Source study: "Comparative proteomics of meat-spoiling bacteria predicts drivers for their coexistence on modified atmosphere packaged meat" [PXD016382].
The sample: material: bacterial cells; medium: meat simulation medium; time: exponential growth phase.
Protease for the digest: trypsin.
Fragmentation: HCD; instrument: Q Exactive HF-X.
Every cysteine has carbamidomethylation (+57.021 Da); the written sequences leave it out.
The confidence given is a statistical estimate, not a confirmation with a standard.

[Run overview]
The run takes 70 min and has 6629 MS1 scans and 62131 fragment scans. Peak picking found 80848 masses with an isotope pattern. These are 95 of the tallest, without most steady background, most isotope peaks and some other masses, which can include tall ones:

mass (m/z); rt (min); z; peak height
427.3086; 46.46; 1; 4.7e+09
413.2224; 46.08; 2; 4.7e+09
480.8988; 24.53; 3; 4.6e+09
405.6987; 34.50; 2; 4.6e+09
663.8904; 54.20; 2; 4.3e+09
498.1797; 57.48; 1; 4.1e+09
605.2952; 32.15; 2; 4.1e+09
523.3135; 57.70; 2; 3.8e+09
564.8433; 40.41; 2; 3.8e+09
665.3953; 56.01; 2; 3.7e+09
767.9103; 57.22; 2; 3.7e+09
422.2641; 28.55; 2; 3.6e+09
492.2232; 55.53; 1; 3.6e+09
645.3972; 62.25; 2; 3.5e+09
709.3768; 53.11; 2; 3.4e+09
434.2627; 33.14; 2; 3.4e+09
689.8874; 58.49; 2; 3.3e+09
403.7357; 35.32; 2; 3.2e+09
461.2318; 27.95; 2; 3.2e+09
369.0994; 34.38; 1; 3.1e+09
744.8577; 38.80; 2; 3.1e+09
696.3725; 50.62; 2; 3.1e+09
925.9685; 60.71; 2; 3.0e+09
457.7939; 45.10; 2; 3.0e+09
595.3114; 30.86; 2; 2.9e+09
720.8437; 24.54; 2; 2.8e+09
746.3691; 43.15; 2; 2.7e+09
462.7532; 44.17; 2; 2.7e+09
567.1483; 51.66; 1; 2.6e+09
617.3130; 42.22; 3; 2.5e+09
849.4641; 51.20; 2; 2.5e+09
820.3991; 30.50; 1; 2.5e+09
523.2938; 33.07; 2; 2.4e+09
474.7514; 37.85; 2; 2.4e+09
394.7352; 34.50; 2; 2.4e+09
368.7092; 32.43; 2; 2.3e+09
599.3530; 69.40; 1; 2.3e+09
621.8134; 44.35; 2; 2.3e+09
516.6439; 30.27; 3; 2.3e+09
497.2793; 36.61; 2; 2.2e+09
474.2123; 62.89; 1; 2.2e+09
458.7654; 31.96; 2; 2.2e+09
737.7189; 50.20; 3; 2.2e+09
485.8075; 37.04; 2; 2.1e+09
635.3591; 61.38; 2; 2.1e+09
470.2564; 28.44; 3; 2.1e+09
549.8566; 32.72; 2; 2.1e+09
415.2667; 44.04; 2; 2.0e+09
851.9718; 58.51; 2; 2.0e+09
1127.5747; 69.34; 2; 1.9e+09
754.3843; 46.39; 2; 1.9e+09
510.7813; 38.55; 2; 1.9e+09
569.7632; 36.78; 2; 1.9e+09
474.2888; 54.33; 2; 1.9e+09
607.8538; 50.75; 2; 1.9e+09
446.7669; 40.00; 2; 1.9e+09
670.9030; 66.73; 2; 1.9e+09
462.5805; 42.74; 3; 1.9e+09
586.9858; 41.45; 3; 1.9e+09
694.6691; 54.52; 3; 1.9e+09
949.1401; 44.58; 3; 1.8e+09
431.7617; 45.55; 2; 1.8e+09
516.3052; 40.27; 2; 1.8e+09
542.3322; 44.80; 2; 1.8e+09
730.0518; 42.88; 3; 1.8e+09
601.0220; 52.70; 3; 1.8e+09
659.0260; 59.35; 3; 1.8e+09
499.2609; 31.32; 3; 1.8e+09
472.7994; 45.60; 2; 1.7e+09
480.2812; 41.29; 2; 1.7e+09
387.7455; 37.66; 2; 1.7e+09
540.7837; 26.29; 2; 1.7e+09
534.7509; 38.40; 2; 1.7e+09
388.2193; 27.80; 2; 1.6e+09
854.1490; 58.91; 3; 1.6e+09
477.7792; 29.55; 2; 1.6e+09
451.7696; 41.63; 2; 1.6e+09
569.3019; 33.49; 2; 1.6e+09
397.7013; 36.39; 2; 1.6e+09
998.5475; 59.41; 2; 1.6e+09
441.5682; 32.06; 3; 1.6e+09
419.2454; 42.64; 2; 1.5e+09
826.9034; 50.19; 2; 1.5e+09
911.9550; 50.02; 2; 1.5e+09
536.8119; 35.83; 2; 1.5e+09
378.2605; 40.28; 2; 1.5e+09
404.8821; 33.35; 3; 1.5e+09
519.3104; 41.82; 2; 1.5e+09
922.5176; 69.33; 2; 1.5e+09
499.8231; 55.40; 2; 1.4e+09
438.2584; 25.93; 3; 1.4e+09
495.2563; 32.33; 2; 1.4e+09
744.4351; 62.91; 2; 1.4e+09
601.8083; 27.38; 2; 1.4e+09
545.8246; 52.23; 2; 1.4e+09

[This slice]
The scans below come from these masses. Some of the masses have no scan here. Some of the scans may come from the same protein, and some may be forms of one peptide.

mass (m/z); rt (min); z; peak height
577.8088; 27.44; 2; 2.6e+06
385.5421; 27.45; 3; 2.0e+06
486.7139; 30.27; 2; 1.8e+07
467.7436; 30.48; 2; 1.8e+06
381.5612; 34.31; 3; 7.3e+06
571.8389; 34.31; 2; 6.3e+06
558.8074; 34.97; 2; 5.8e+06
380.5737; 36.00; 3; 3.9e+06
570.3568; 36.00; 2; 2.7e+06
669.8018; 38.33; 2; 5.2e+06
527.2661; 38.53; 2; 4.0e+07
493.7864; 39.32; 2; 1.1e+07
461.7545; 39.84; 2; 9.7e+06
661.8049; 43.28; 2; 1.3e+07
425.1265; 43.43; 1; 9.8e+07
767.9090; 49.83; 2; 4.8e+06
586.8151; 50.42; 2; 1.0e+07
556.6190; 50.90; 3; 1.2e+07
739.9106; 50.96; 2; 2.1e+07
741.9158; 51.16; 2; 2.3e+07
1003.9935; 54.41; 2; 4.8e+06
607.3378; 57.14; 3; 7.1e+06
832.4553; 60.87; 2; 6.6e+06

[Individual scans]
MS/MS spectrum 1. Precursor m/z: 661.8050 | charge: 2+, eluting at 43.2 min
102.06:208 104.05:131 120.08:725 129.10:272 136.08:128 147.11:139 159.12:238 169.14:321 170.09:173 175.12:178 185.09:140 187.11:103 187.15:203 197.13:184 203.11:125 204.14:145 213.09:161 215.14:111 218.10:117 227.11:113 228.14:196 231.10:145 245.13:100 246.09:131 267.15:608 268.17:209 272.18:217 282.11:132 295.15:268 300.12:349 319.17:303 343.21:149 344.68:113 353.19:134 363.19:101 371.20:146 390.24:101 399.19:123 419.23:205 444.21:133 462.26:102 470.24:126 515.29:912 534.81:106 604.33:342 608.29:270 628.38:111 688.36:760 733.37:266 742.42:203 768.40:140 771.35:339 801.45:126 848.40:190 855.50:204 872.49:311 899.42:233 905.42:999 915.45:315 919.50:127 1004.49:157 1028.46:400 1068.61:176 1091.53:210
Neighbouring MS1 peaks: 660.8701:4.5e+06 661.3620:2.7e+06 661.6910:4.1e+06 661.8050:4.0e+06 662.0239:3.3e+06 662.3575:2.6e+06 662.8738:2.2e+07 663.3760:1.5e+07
Candidate peptides: {"FFEQYSQMSR": 0.99}
Protein: Class I SAM-dependent methyltransferase (RAK27_05880, A0AAW9K0X9)
Peak annotations: 175.12 y1, 608.29 y5, 771.35 y6, 899.42 y7, 1028.46 y8, 295.15 b2, 267.15 a2, 102.06 immonium E, 104.05 immonium M, 120.08 immonium F, 136.08 immonium Y

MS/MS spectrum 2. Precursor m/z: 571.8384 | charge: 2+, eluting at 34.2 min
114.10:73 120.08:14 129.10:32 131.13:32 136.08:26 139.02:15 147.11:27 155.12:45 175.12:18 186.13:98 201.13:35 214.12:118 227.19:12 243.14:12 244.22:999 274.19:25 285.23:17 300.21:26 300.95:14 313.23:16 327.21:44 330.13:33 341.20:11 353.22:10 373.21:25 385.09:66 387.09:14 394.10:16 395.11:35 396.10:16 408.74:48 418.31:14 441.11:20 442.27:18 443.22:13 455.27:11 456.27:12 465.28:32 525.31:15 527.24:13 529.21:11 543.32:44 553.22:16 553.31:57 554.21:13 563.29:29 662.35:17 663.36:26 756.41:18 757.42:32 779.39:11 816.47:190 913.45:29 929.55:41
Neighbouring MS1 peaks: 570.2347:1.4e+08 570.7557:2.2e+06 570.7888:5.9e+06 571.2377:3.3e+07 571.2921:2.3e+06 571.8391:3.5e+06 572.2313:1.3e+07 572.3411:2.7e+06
Candidate peptides: {"NVLPSESLKR": 0.85}
Protein: Cof-type HAD-IIB family hydrolase (RAK27_00680, A0AAW9JXT6)
Peak annotations: 175.12 y1, 816.47 y7, 408.74 y7 2+, 929.55 y8, 465.28 y8 2+, 214.12 b2, 327.21 b3, 456.27 y8-H2O 2+, 186.13 a2

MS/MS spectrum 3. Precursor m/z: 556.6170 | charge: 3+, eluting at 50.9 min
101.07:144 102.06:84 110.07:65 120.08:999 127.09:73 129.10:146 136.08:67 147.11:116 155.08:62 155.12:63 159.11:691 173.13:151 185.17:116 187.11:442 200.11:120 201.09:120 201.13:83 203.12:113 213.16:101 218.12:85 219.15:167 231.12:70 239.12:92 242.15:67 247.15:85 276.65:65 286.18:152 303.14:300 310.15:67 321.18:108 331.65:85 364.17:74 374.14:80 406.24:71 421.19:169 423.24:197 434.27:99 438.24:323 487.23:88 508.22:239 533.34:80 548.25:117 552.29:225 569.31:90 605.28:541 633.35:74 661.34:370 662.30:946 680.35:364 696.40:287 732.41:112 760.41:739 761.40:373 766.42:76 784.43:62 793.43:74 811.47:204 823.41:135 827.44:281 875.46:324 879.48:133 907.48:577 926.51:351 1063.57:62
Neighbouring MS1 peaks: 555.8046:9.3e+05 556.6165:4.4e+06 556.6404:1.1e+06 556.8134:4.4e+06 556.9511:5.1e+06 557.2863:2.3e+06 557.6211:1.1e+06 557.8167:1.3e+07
Candidate peptides: {"DREFIVFVGPSGCGK": 0.90}
Protein: Sn-glycerol-3-phosphate ABC transporter ATP-binding protein UgpC (ugpC, A0AAW9JZV2)
Peak annotations: 147.11 y1, 364.17 y3, 421.19 y4, 508.22 y5, 605.28 y6, 303.14 y6 2+, 662.30 y7, 331.65 y7 2+, 548.25 b4, 661.34 b5, 760.41 b6, 907.48 b7, 1063.57 b9, 129.10 y1-H2O, 187.11 y2-NH3, 552.29 y11-NH3 2+, 633.35 a5, 732.41 a6, 879.48 a7, 127.09 int GP-CO, 155.08 int GP, 185.17 int IV-CO, 213.16 int IV, 219.15 int VF-CO, 247.15 int VF, 102.06 immonium E, 120.08 immonium F
Probable co-eluting peptide: SVVMYVLSSK/2 at m/z 556.81, with 286.18 b3, 321.18 y3, 434.27 y4, 533.34 y5, 696.40 y6, 827.44 y7, 926.51 y8

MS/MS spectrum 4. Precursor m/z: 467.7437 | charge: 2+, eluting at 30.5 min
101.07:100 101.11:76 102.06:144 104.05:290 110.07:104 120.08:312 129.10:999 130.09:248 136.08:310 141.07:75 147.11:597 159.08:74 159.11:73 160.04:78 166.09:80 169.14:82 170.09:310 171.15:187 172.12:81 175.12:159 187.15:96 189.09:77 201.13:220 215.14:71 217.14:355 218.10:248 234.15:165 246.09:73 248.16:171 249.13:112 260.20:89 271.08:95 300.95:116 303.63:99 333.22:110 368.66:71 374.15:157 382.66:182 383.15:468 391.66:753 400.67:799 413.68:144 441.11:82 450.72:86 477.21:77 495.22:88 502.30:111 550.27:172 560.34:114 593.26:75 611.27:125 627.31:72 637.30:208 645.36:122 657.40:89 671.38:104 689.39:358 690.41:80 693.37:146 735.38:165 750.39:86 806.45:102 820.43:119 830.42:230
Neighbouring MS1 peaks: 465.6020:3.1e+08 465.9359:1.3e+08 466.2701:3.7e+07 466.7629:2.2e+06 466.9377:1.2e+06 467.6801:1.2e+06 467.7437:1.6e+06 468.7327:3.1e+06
Candidate peptides: {"NMEQVVSK": 0.98}
Protein: ATP-binding protein (RAK27_00815, A0AAW9JLC4)
Peak annotations: 147.11 y1, 234.15 y2, 333.22 y3, 560.34 y5, 689.39 y6, 820.43 y7, 246.09 b2, 129.10 y1-H2O, 130.09 y1-NH3, 671.38 y6-H2O, 218.10 a2, 101.07 immonium Q, 101.11 immonium K, 102.06 immonium E, 104.05 immonium M

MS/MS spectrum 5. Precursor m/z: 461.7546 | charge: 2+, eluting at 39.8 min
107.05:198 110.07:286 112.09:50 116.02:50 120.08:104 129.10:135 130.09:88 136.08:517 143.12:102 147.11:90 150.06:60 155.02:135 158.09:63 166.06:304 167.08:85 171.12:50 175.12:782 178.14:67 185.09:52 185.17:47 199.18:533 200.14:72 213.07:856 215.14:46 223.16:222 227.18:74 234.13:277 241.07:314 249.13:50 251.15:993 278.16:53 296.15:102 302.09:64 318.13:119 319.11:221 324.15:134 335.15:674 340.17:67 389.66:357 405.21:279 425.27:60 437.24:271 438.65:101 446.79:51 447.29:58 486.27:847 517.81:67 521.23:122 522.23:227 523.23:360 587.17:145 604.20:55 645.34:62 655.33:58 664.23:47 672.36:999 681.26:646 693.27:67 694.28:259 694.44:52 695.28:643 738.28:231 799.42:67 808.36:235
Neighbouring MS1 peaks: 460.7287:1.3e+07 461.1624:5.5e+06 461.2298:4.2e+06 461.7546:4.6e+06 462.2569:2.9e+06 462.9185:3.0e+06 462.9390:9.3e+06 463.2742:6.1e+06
Candidate peptides: {"LHWPVDR": 0.95}
Protein: Class I SAM-dependent methyltransferase (RAK27_05880, A0AAW9K0X9)
Peak annotations: 175.12 y1, 486.27 y4, 672.36 y5, 405.21 y6 2+, 251.15 b2, 437.24 b3, 158.09 y1-NH3, 655.33 y5-NH3, 223.16 a2, 110.07 immonium H, 112.09 immonium R-NH3

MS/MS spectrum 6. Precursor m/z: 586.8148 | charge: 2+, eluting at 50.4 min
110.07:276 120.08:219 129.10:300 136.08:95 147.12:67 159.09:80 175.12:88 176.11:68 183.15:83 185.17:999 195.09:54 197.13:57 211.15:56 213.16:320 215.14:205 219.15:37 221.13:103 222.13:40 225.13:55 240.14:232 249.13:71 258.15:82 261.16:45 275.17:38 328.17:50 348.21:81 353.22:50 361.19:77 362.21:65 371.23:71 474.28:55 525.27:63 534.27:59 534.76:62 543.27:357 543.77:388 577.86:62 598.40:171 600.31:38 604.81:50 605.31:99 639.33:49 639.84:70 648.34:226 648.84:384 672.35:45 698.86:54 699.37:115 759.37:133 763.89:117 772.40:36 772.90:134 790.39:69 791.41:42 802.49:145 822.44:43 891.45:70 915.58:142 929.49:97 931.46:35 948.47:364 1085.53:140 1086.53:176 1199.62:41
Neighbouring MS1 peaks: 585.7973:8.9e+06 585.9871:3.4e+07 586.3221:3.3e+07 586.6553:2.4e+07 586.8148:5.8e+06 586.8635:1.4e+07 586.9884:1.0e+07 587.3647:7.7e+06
Candidate peptides: {"ELGLSFYTNK via the M+1 peak": 0.90}
Protein: Cof-type HAD-IIB family hydrolase (RAK27_00680, A0AAW9JXT6)
Peak annotations: 147.12 y1, 261.16 y2, 362.21 y3, 525.27 y4, 672.35 y5, 759.37 y6, 929.49 y8, 129.10 y1-H2O, 225.13 b2-H2O, 215.14 a2, 120.08 immonium F, 136.08 immonium Y

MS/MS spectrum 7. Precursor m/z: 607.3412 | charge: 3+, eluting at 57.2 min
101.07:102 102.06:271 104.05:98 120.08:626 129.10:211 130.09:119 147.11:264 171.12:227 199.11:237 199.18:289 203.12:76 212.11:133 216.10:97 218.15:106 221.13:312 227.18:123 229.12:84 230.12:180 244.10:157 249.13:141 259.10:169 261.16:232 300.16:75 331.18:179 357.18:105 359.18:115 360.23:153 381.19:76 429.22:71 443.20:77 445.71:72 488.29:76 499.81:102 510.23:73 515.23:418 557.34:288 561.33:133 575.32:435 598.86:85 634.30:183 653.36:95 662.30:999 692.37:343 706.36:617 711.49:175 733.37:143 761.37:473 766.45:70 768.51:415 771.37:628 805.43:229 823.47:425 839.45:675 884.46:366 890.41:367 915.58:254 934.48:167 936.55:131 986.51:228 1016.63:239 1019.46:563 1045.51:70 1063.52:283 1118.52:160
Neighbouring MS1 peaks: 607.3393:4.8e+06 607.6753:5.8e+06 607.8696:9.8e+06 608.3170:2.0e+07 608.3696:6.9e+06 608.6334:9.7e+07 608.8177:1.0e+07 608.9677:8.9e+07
Candidate peptides: {"RVEEAGEILGLTEYLK": 0.90}
Protein: Sn-glycerol-3-phosphate ABC transporter ATP-binding protein UgpC (ugpC, A0AAW9JZV2)
Peak annotations: 147.11 y1, 653.36 y5, 766.45 y6, 823.47 y7, 936.55 y8, 771.37 b7, 884.46 b8, 129.10 y1-H2O, 130.09 y1-NH3, 120.08 b2-NH3 2+, 249.13 b4-NH3 2+, 575.32 b11-H2O 2+, 102.06 immonium E
Probable co-eluting peptide: TPTFGPIGLIAK/2 at m/z 607.87, with 199.11 b2, 218.15 y2, 300.16 b3, 711.49 y7, 768.51 y8, 915.58 y9, 1016.63 y10

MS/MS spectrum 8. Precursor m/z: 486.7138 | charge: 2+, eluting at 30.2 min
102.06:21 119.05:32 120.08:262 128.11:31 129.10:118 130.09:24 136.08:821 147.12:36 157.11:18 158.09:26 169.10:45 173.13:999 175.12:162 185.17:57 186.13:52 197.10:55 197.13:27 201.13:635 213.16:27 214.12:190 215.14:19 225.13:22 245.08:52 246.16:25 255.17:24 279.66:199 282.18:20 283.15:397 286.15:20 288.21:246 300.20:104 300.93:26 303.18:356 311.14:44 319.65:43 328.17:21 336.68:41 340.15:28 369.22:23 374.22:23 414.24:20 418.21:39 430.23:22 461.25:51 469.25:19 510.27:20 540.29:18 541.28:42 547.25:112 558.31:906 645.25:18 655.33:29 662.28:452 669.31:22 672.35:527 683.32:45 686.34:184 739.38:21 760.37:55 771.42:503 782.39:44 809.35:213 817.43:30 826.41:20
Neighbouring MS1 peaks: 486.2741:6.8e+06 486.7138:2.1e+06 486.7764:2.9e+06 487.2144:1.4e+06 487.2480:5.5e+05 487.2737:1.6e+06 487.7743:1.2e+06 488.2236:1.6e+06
Candidate peptides: {"YFDEDQR": 0.99}
Protein: Class I SAM-dependent methyltransferase (RAK27_05880, A0AAW9K0X9)
Peak annotations: 175.12 y1, 303.18 y2, 418.21 y3, 547.25 y4, 662.28 y5, 809.35 y6, 311.14 b2, 157.11 y1-H2O, 158.09 y1-NH3, 286.15 y2-NH3, 645.25 y5-NH3, 283.15 a2, 102.06 immonium E, 120.08 immonium F, 136.08 immonium Y

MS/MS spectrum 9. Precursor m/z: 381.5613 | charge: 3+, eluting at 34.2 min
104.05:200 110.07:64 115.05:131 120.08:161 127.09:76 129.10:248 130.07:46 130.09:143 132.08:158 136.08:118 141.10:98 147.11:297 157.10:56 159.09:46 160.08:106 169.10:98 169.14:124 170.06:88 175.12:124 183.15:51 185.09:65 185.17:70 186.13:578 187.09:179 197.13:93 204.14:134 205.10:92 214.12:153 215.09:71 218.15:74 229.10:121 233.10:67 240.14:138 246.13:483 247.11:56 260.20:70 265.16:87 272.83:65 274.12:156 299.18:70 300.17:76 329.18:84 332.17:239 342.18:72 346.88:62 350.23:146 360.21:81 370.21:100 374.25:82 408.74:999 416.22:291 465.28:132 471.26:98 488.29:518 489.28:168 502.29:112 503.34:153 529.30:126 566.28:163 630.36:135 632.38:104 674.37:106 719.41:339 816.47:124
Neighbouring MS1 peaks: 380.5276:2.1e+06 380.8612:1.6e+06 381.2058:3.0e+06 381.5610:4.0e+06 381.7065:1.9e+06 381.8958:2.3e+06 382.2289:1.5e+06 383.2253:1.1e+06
Same neutral mass as scan 2, at another charge and at about the same time. Shared peaks include that scan's b2, y1, y7, y7 2+ and y8 2+.
Candidate peptides: {"NVLPSESLKR": 0.99}
Protein: Cof-type HAD-IIB family hydrolase (RAK27_00680, A0AAW9JXT6)
Peak annotations: 175.12 y1, 503.34 y4, 632.38 y5, 719.41 y6, 360.21 y6 2+, 816.47 y7, 408.74 y7 2+, 272.83 y7 3+, 465.28 y8 2+, 214.12 b2, 186.13 a2

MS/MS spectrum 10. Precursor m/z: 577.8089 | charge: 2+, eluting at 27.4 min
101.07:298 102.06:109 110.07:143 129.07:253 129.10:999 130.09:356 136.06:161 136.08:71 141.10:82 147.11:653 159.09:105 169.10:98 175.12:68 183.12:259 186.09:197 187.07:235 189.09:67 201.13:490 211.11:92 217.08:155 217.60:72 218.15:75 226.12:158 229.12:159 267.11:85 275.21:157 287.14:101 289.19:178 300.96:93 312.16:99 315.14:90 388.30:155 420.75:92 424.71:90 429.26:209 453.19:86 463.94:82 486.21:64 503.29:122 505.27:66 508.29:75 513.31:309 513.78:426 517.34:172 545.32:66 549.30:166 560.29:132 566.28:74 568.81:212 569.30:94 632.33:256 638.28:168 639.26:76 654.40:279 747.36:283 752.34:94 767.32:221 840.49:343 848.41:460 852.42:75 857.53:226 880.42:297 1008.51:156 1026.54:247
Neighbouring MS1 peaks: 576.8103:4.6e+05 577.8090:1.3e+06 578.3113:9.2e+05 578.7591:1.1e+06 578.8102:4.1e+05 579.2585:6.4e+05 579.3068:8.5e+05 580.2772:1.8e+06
Candidate peptides: {"GAGEWHELKK": 0.99}
Protein: Class I SAM-dependent methyltransferase (RAK27_05880, A0AAW9K0X9)
Peak annotations: 147.11 y1, 275.21 y2, 388.30 y3, 517.34 y4, 654.40 y5, 840.49 y6, 420.75 y6 2+, 1026.54 y8, 513.78 y8 2+, 549.30 y9 2+, 129.07 b2, 186.09 b3, 315.14 b4, 638.28 b6, 767.32 b7, 880.42 b8, 1008.51 b9, 129.10 y1-H2O, 130.09 y1-NH3, 505.27 y8-NH3 2+, 101.07 a2, 287.14 a4, 852.42 a8, 568.81 precursor-H2O 2+, 569.30 precursor-NH3 2+, 187.07 int GE, 267.11 int HE, 453.19 int EWH, 508.29 int HELK, 566.28 int WHEL, 102.06 immonium E, 110.07 immonium H, 159.09 immonium W

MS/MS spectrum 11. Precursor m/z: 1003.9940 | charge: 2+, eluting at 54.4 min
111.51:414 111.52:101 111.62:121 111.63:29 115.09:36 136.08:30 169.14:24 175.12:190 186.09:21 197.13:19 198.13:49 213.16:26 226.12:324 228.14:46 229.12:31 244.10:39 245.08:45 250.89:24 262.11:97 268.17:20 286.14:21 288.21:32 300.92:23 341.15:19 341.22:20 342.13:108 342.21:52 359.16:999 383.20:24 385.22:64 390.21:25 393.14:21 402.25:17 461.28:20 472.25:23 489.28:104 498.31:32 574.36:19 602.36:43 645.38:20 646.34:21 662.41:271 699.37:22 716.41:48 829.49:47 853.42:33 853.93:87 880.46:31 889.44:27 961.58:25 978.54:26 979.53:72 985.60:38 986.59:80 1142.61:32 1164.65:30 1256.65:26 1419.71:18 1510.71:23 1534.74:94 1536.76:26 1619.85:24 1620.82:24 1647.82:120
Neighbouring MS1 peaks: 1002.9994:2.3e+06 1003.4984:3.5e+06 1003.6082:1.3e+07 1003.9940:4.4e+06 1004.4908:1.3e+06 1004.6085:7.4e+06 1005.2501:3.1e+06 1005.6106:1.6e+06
Candidate peptides: {"YDNAESYSVTDFNLQIK": 0.30}
Protein: Sn-glycerol-3-phosphate ABC transporter ATP-binding protein UgpC (ugpC, A0AAW9JZV2), if the peptide is right
Peak annotations: 978.54 y8, 1164.65 y10, 393.14 b3, 136.08 immonium Y

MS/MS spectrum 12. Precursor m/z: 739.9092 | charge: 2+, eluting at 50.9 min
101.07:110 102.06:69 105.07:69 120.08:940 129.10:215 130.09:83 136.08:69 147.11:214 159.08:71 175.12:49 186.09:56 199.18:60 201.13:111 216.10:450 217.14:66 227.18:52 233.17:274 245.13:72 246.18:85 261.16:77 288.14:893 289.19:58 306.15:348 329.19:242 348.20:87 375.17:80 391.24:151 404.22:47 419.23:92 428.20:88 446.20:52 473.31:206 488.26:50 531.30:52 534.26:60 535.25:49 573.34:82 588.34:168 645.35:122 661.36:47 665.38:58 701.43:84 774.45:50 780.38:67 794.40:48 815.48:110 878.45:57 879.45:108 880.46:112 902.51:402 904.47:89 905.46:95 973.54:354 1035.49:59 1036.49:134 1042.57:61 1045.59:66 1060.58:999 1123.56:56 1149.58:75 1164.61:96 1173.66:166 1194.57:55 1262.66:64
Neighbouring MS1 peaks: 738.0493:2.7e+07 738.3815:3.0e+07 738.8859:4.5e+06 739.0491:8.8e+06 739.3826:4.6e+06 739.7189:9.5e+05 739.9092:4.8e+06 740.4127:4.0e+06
Candidate peptides: {"ASFISASNIDGGIVK": 0.99}
Protein: Cof-type HAD-IIB family hydrolase (RAK27_00680, A0AAW9JXT6)
Peak annotations: 147.11 y1, 246.18 y2, 473.31 y5, 588.34 y6, 701.43 y7, 815.48 y8, 902.51 y9, 973.54 y10, 1060.58 y11, 1173.66 y12, 159.08 b2, 306.15 b3, 419.23 b4, 129.10 y1-H2O, 130.09 y1-NH3, 1042.57 y11-H2O, 288.14 b3-H2O, 488.26 b5-H2O, 391.24 a4, 201.13 int IS, 233.17 int FI-CO, 261.16 int FI, 348.20 int SFI, 120.08 immonium F

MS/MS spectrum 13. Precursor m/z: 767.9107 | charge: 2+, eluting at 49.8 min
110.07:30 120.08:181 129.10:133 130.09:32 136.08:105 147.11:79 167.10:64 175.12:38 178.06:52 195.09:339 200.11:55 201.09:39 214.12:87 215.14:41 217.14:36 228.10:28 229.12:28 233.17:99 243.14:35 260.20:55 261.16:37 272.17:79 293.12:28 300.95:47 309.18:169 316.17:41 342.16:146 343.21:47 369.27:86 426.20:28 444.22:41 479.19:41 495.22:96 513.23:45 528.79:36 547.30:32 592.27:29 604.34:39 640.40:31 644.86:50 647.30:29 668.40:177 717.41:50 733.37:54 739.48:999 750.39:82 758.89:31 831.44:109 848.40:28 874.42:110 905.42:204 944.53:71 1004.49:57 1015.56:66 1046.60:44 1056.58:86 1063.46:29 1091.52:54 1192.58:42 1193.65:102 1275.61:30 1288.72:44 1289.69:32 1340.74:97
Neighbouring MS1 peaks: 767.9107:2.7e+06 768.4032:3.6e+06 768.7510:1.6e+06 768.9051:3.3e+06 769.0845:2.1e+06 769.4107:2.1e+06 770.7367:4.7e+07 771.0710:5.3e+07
Candidate peptides: {"GHFFDTETQLVIK": 0.90}
Protein: Sn-glycerol-3-phosphate ABC transporter ATP-binding protein UgpC (ugpC, A0AAW9JZV2)
Peak annotations: 147.11 y1, 260.20 y2, 1193.65 y10, 1340.74 y11, 195.09 b2, 342.16 b3, 1063.46 b9, 1275.61 b11, 129.10 y1-H2O, 130.09 y1-NH3, 167.10 a2, 110.07 immonium H, 120.08 immonium F
Probable co-eluting peptide: IDYEAINGLATEAR/2 at m/z 768.40, with 175.12 y1, 229.12 b2, 592.27 b5, 831.44 y8, 944.53 y9, 1015.56 y10

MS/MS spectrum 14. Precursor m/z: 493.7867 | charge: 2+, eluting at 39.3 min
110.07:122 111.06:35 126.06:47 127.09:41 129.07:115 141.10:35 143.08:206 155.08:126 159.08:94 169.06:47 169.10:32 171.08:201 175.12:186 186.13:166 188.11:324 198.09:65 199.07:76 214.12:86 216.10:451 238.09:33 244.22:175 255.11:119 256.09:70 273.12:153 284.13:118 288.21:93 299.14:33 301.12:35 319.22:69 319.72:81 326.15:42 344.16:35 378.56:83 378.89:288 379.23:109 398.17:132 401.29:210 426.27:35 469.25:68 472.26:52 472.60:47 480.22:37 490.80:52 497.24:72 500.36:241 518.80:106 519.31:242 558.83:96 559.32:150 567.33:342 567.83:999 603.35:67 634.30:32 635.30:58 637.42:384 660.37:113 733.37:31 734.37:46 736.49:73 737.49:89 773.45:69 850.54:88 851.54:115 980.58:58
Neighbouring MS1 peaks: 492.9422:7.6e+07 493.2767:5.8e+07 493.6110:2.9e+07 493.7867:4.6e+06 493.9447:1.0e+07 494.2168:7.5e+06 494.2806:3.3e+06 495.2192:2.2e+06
Candidate peptides: none found

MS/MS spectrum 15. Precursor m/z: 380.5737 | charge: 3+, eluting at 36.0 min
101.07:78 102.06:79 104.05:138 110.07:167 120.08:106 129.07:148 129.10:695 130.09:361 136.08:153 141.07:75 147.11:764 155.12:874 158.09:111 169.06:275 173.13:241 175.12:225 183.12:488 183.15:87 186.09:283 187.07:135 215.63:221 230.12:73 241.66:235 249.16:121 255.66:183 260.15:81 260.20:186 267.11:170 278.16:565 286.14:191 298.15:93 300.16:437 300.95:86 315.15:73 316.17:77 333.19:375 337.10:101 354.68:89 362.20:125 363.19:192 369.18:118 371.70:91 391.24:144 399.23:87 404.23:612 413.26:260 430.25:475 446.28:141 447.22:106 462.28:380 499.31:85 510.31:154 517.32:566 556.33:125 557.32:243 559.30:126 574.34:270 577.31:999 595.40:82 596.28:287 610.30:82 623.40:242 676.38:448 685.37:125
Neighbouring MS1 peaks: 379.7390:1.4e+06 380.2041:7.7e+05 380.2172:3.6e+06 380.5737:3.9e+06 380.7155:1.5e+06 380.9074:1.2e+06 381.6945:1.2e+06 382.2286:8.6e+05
Candidate peptides: {"AKGGVPIIATGR": 0.99}
Protein: Cof-type HAD-IIB family hydrolase (RAK27_00680, A0AAW9JXT6)
Peak annotations: 175.12 y1, 333.19 y3, 404.23 y4, 517.32 y5, 413.26 b5, 510.31 b6, 255.66 b6 2+, 623.40 b7, 158.09 y1-NH3, 316.17 y3-NH3, 499.31 y5-H2O, 183.12 b2-NH3, 120.08 b3-H2O 2+, 595.40 a7, 230.12 int ATG

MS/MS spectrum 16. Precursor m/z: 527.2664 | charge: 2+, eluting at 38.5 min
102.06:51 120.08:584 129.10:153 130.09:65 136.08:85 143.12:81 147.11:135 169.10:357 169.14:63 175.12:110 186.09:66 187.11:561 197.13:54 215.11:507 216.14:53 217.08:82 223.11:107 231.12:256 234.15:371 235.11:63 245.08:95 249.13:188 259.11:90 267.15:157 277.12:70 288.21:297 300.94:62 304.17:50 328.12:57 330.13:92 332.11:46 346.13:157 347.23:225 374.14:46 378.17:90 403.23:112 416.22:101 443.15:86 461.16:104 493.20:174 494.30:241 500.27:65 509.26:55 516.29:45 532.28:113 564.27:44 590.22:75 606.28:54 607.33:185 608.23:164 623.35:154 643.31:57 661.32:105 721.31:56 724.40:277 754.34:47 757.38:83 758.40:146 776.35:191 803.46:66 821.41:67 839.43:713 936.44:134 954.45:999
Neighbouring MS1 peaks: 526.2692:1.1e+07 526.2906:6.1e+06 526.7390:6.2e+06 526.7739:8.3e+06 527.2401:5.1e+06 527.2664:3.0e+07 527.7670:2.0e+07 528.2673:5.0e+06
Candidate peptides: {"VDDTEFISK": 0.99}
Protein: Sn-glycerol-3-phosphate ABC transporter ATP-binding protein UgpC (ugpC, A0AAW9JZV2)
Peak annotations: 147.11 y1, 234.15 y2, 347.23 y3, 494.30 y4, 623.35 y5, 724.40 y6, 839.43 y7, 954.45 y8, 215.11 b2, 330.13 b3, 129.10 y1-H2O, 130.09 y1-NH3, 216.14 y2-H2O, 821.41 y7-H2O, 936.44 y8-H2O, 187.11 a2, 217.08 int DT, 328.12 int DTE-H2O, 332.11 int DDT, 346.13 int DTE, 378.17 int TEF, 461.16 int DDTE, 493.20 int DTEF, 102.06 immonium E, 120.08 immonium F
Probable co-eluting peptide: EFDEEDLR/2 at m/z 526.74, with 175.12 y1, 277.12 b2, 288.21 y2, 403.23 y3, 532.28 y4, 661.32 y5, 776.35 y6

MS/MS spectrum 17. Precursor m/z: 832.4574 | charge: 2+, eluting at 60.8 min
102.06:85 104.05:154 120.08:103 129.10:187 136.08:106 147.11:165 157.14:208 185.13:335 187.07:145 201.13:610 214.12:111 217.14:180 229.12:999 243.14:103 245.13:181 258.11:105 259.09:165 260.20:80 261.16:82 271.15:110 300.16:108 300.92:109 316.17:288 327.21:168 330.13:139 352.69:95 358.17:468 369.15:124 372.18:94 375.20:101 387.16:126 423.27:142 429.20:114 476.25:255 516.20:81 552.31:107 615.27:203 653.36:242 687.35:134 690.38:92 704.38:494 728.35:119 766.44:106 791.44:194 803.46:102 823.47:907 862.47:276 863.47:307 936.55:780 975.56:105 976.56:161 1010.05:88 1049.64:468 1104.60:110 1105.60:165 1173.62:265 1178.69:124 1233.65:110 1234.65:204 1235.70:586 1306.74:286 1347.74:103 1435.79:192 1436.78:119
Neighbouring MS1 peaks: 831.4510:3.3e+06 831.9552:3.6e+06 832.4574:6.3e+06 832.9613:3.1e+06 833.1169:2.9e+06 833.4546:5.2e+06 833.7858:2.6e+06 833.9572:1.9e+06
Relative to scan 7, this peptide measures about 156.10 Da lighter. Shared peaks include scan 7's y1, y5, y6, y7 and y8. Moved by the same mass: that scan's b7 to 615.27 (b6 here), b8 to 728.35 (b7 here).
Candidate peptides: {"VEEAGEILGLTEYLK": 0.99}
Protein: Sn-glycerol-3-phosphate ABC transporter ATP-binding protein UgpC (ugpC, A0AAW9JZV2)
Peak annotations: 147.11 y1, 260.20 y2, 423.27 y3, 552.31 y4, 653.36 y5, 766.44 y6, 823.47 y7, 936.55 y8, 1049.64 y9, 1178.69 y10, 1235.70 y11, 1306.74 y12, 1435.79 y13, 229.12 b2, 358.17 b3, 429.20 b4, 615.27 b6, 728.35 b7, 129.10 y1-H2O, 201.13 a2, 187.07 int GE, 243.14 int EI, 258.11 int EAG, 259.09 int EE, 300.16 int GEI, 330.13 int EEA, 387.16 int EEAG, 102.06 immonium E, 136.08 immonium Y

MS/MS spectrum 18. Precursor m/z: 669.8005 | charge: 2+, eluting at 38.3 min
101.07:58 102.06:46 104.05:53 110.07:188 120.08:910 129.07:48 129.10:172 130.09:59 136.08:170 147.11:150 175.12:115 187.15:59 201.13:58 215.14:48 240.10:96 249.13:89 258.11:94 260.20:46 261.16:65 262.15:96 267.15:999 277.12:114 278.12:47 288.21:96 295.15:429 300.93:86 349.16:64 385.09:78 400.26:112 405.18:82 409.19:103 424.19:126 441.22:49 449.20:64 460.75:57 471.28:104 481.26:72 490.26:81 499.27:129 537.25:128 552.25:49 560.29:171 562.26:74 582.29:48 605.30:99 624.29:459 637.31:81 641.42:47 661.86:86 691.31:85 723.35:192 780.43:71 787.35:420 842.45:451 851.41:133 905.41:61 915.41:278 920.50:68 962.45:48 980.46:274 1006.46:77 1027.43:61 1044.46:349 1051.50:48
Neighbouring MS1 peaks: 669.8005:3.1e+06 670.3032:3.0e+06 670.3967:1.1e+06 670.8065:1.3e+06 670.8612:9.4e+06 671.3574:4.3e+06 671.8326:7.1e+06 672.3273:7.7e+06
Against scan 1, the neutral mass is about 15.99 Da heavier. The peaks in common include that scan's b2 and y1. Moved by the same mass: scan 1's y5 to 624.29, y6 to 787.35, y7 to 915.41, y8 to 1044.46.
Candidate peptides: {"FFEQYSQM[+15.9949]SR": 0.99}
Protein: Class I SAM-dependent methyltransferase (RAK27_05880, A0AAW9K0X9)
Peak annotations: 175.12 y1, 262.15 y2, 409.19 y3, 537.25 y4, 624.29 y5, 787.35 y6, 915.41 y7, 1044.46 y8, 295.15 b2, 424.19 b3, 552.25 b4, 560.29 y5-CH4SO, 723.35 y6-CH4SO, 851.41 y7-CH4SO, 449.20 y7-H2O 2+, 980.46 y8-CH4SO, 1027.43 y8-NH3, 267.15 a2, 240.10 int EQ-H2O, 249.13 int FE-CO, 258.11 int EQ, 277.12 int FE, 405.18 int FEQ, 101.07 immonium Q, 102.06 immonium E, 104.05 immonium M, 120.08 immonium F, 136.08 immonium Y

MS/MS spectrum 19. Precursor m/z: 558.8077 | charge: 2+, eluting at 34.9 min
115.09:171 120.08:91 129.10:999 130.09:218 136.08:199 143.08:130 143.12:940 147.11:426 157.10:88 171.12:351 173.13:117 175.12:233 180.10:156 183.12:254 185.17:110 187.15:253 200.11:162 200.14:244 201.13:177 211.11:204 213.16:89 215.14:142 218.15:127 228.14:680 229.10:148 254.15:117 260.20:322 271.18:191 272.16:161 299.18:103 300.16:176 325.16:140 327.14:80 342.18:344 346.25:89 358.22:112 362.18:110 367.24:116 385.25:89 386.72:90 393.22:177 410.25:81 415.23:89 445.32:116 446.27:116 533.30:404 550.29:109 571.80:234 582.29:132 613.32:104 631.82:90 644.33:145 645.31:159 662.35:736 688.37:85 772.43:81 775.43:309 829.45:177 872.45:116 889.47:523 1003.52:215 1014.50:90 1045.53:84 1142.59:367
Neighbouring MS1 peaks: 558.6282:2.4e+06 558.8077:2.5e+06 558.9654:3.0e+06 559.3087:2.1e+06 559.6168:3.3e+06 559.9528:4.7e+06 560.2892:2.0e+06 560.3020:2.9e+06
Candidate peptides: no confident match

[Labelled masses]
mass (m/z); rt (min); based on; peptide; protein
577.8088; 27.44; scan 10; GAGEWHELKK; Class I SAM-dependent methyltransferase (A0AAW9K0X9)
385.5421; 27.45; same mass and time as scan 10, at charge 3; GAGEWHELKK; Class I SAM-dependent methyltransferase (A0AAW9K0X9)
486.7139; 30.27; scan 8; YFDEDQR; Class I SAM-dependent methyltransferase (A0AAW9K0X9)
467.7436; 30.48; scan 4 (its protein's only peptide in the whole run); NMEQVVSK; ATP-binding protein (A0AAW9JLC4) (rests on one peptide)
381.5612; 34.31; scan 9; NVLPSESLKR; Cof-type HAD-IIB family hydrolase (A0AAW9JXT6)
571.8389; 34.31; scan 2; NVLPSESLKR; Cof-type HAD-IIB family hydrolase (A0AAW9JXT6)
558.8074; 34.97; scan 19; not assigned; -
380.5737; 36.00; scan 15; AKGGVPIIATGR; Cof-type HAD-IIB family hydrolase (A0AAW9JXT6)
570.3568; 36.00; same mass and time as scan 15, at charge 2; AKGGVPIIATGR; Cof-type HAD-IIB family hydrolase (A0AAW9JXT6)
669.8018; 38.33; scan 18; FFEQYSQM[+15.9949]SR; Class I SAM-dependent methyltransferase (A0AAW9K0X9)
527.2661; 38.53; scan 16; VDDTEFISK; ugpC
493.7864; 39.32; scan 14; not assigned; -
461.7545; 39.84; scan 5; LHWPVDR; Class I SAM-dependent methyltransferase (A0AAW9K0X9)
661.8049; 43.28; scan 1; FFEQYSQMSR; Class I SAM-dependent methyltransferase (A0AAW9K0X9)
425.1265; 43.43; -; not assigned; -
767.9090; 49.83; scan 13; GHFFDTETQLVIK; ugpC
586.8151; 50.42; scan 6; ELGLSFYTNK via the M+1 peak; Cof-type HAD-IIB family hydrolase (A0AAW9JXT6)
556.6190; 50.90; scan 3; DREFIVFVGPSGCGK; ugpC
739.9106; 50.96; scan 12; ASFISASNIDGGIVK; Cof-type HAD-IIB family hydrolase (A0AAW9JXT6)
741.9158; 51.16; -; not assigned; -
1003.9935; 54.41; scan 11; YDNAESYSVTDFNLQIK (only a guess); ugpC, if the peptide is right
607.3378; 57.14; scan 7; RVEEAGEILGLTEYLK; ugpC
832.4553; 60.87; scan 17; VEEAGEILGLTEYLK; ugpC

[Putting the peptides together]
- Scans 1, 5, 8, 10 and 18: 4 peptides of Class I SAM-dependent methyltransferase (RAK27_05880, A0AAW9K0X9). These scans cover residues 11-20, 27-36 and 165-178 of its 246 residues.
- Scans 2, 6, 9, 12 and 15: 4 peptides of Cof-type HAD-IIB family hydrolase (RAK27_00680, A0AAW9JXT6). These scans cover residues 35-46, 81-90, 99-108 and 236-250 of its 258 residues.
- Scans 3, 7, 13, 16 and 17: 5 peptides of Sn-glycerol-3-phosphate ABC transporter ATP-binding protein UgpC (ugpC, A0AAW9JZV2). These scans cover residues 30-44, 115-130, 325-333 and 355-367 of its 368 residues. Scan 11 may belong here too.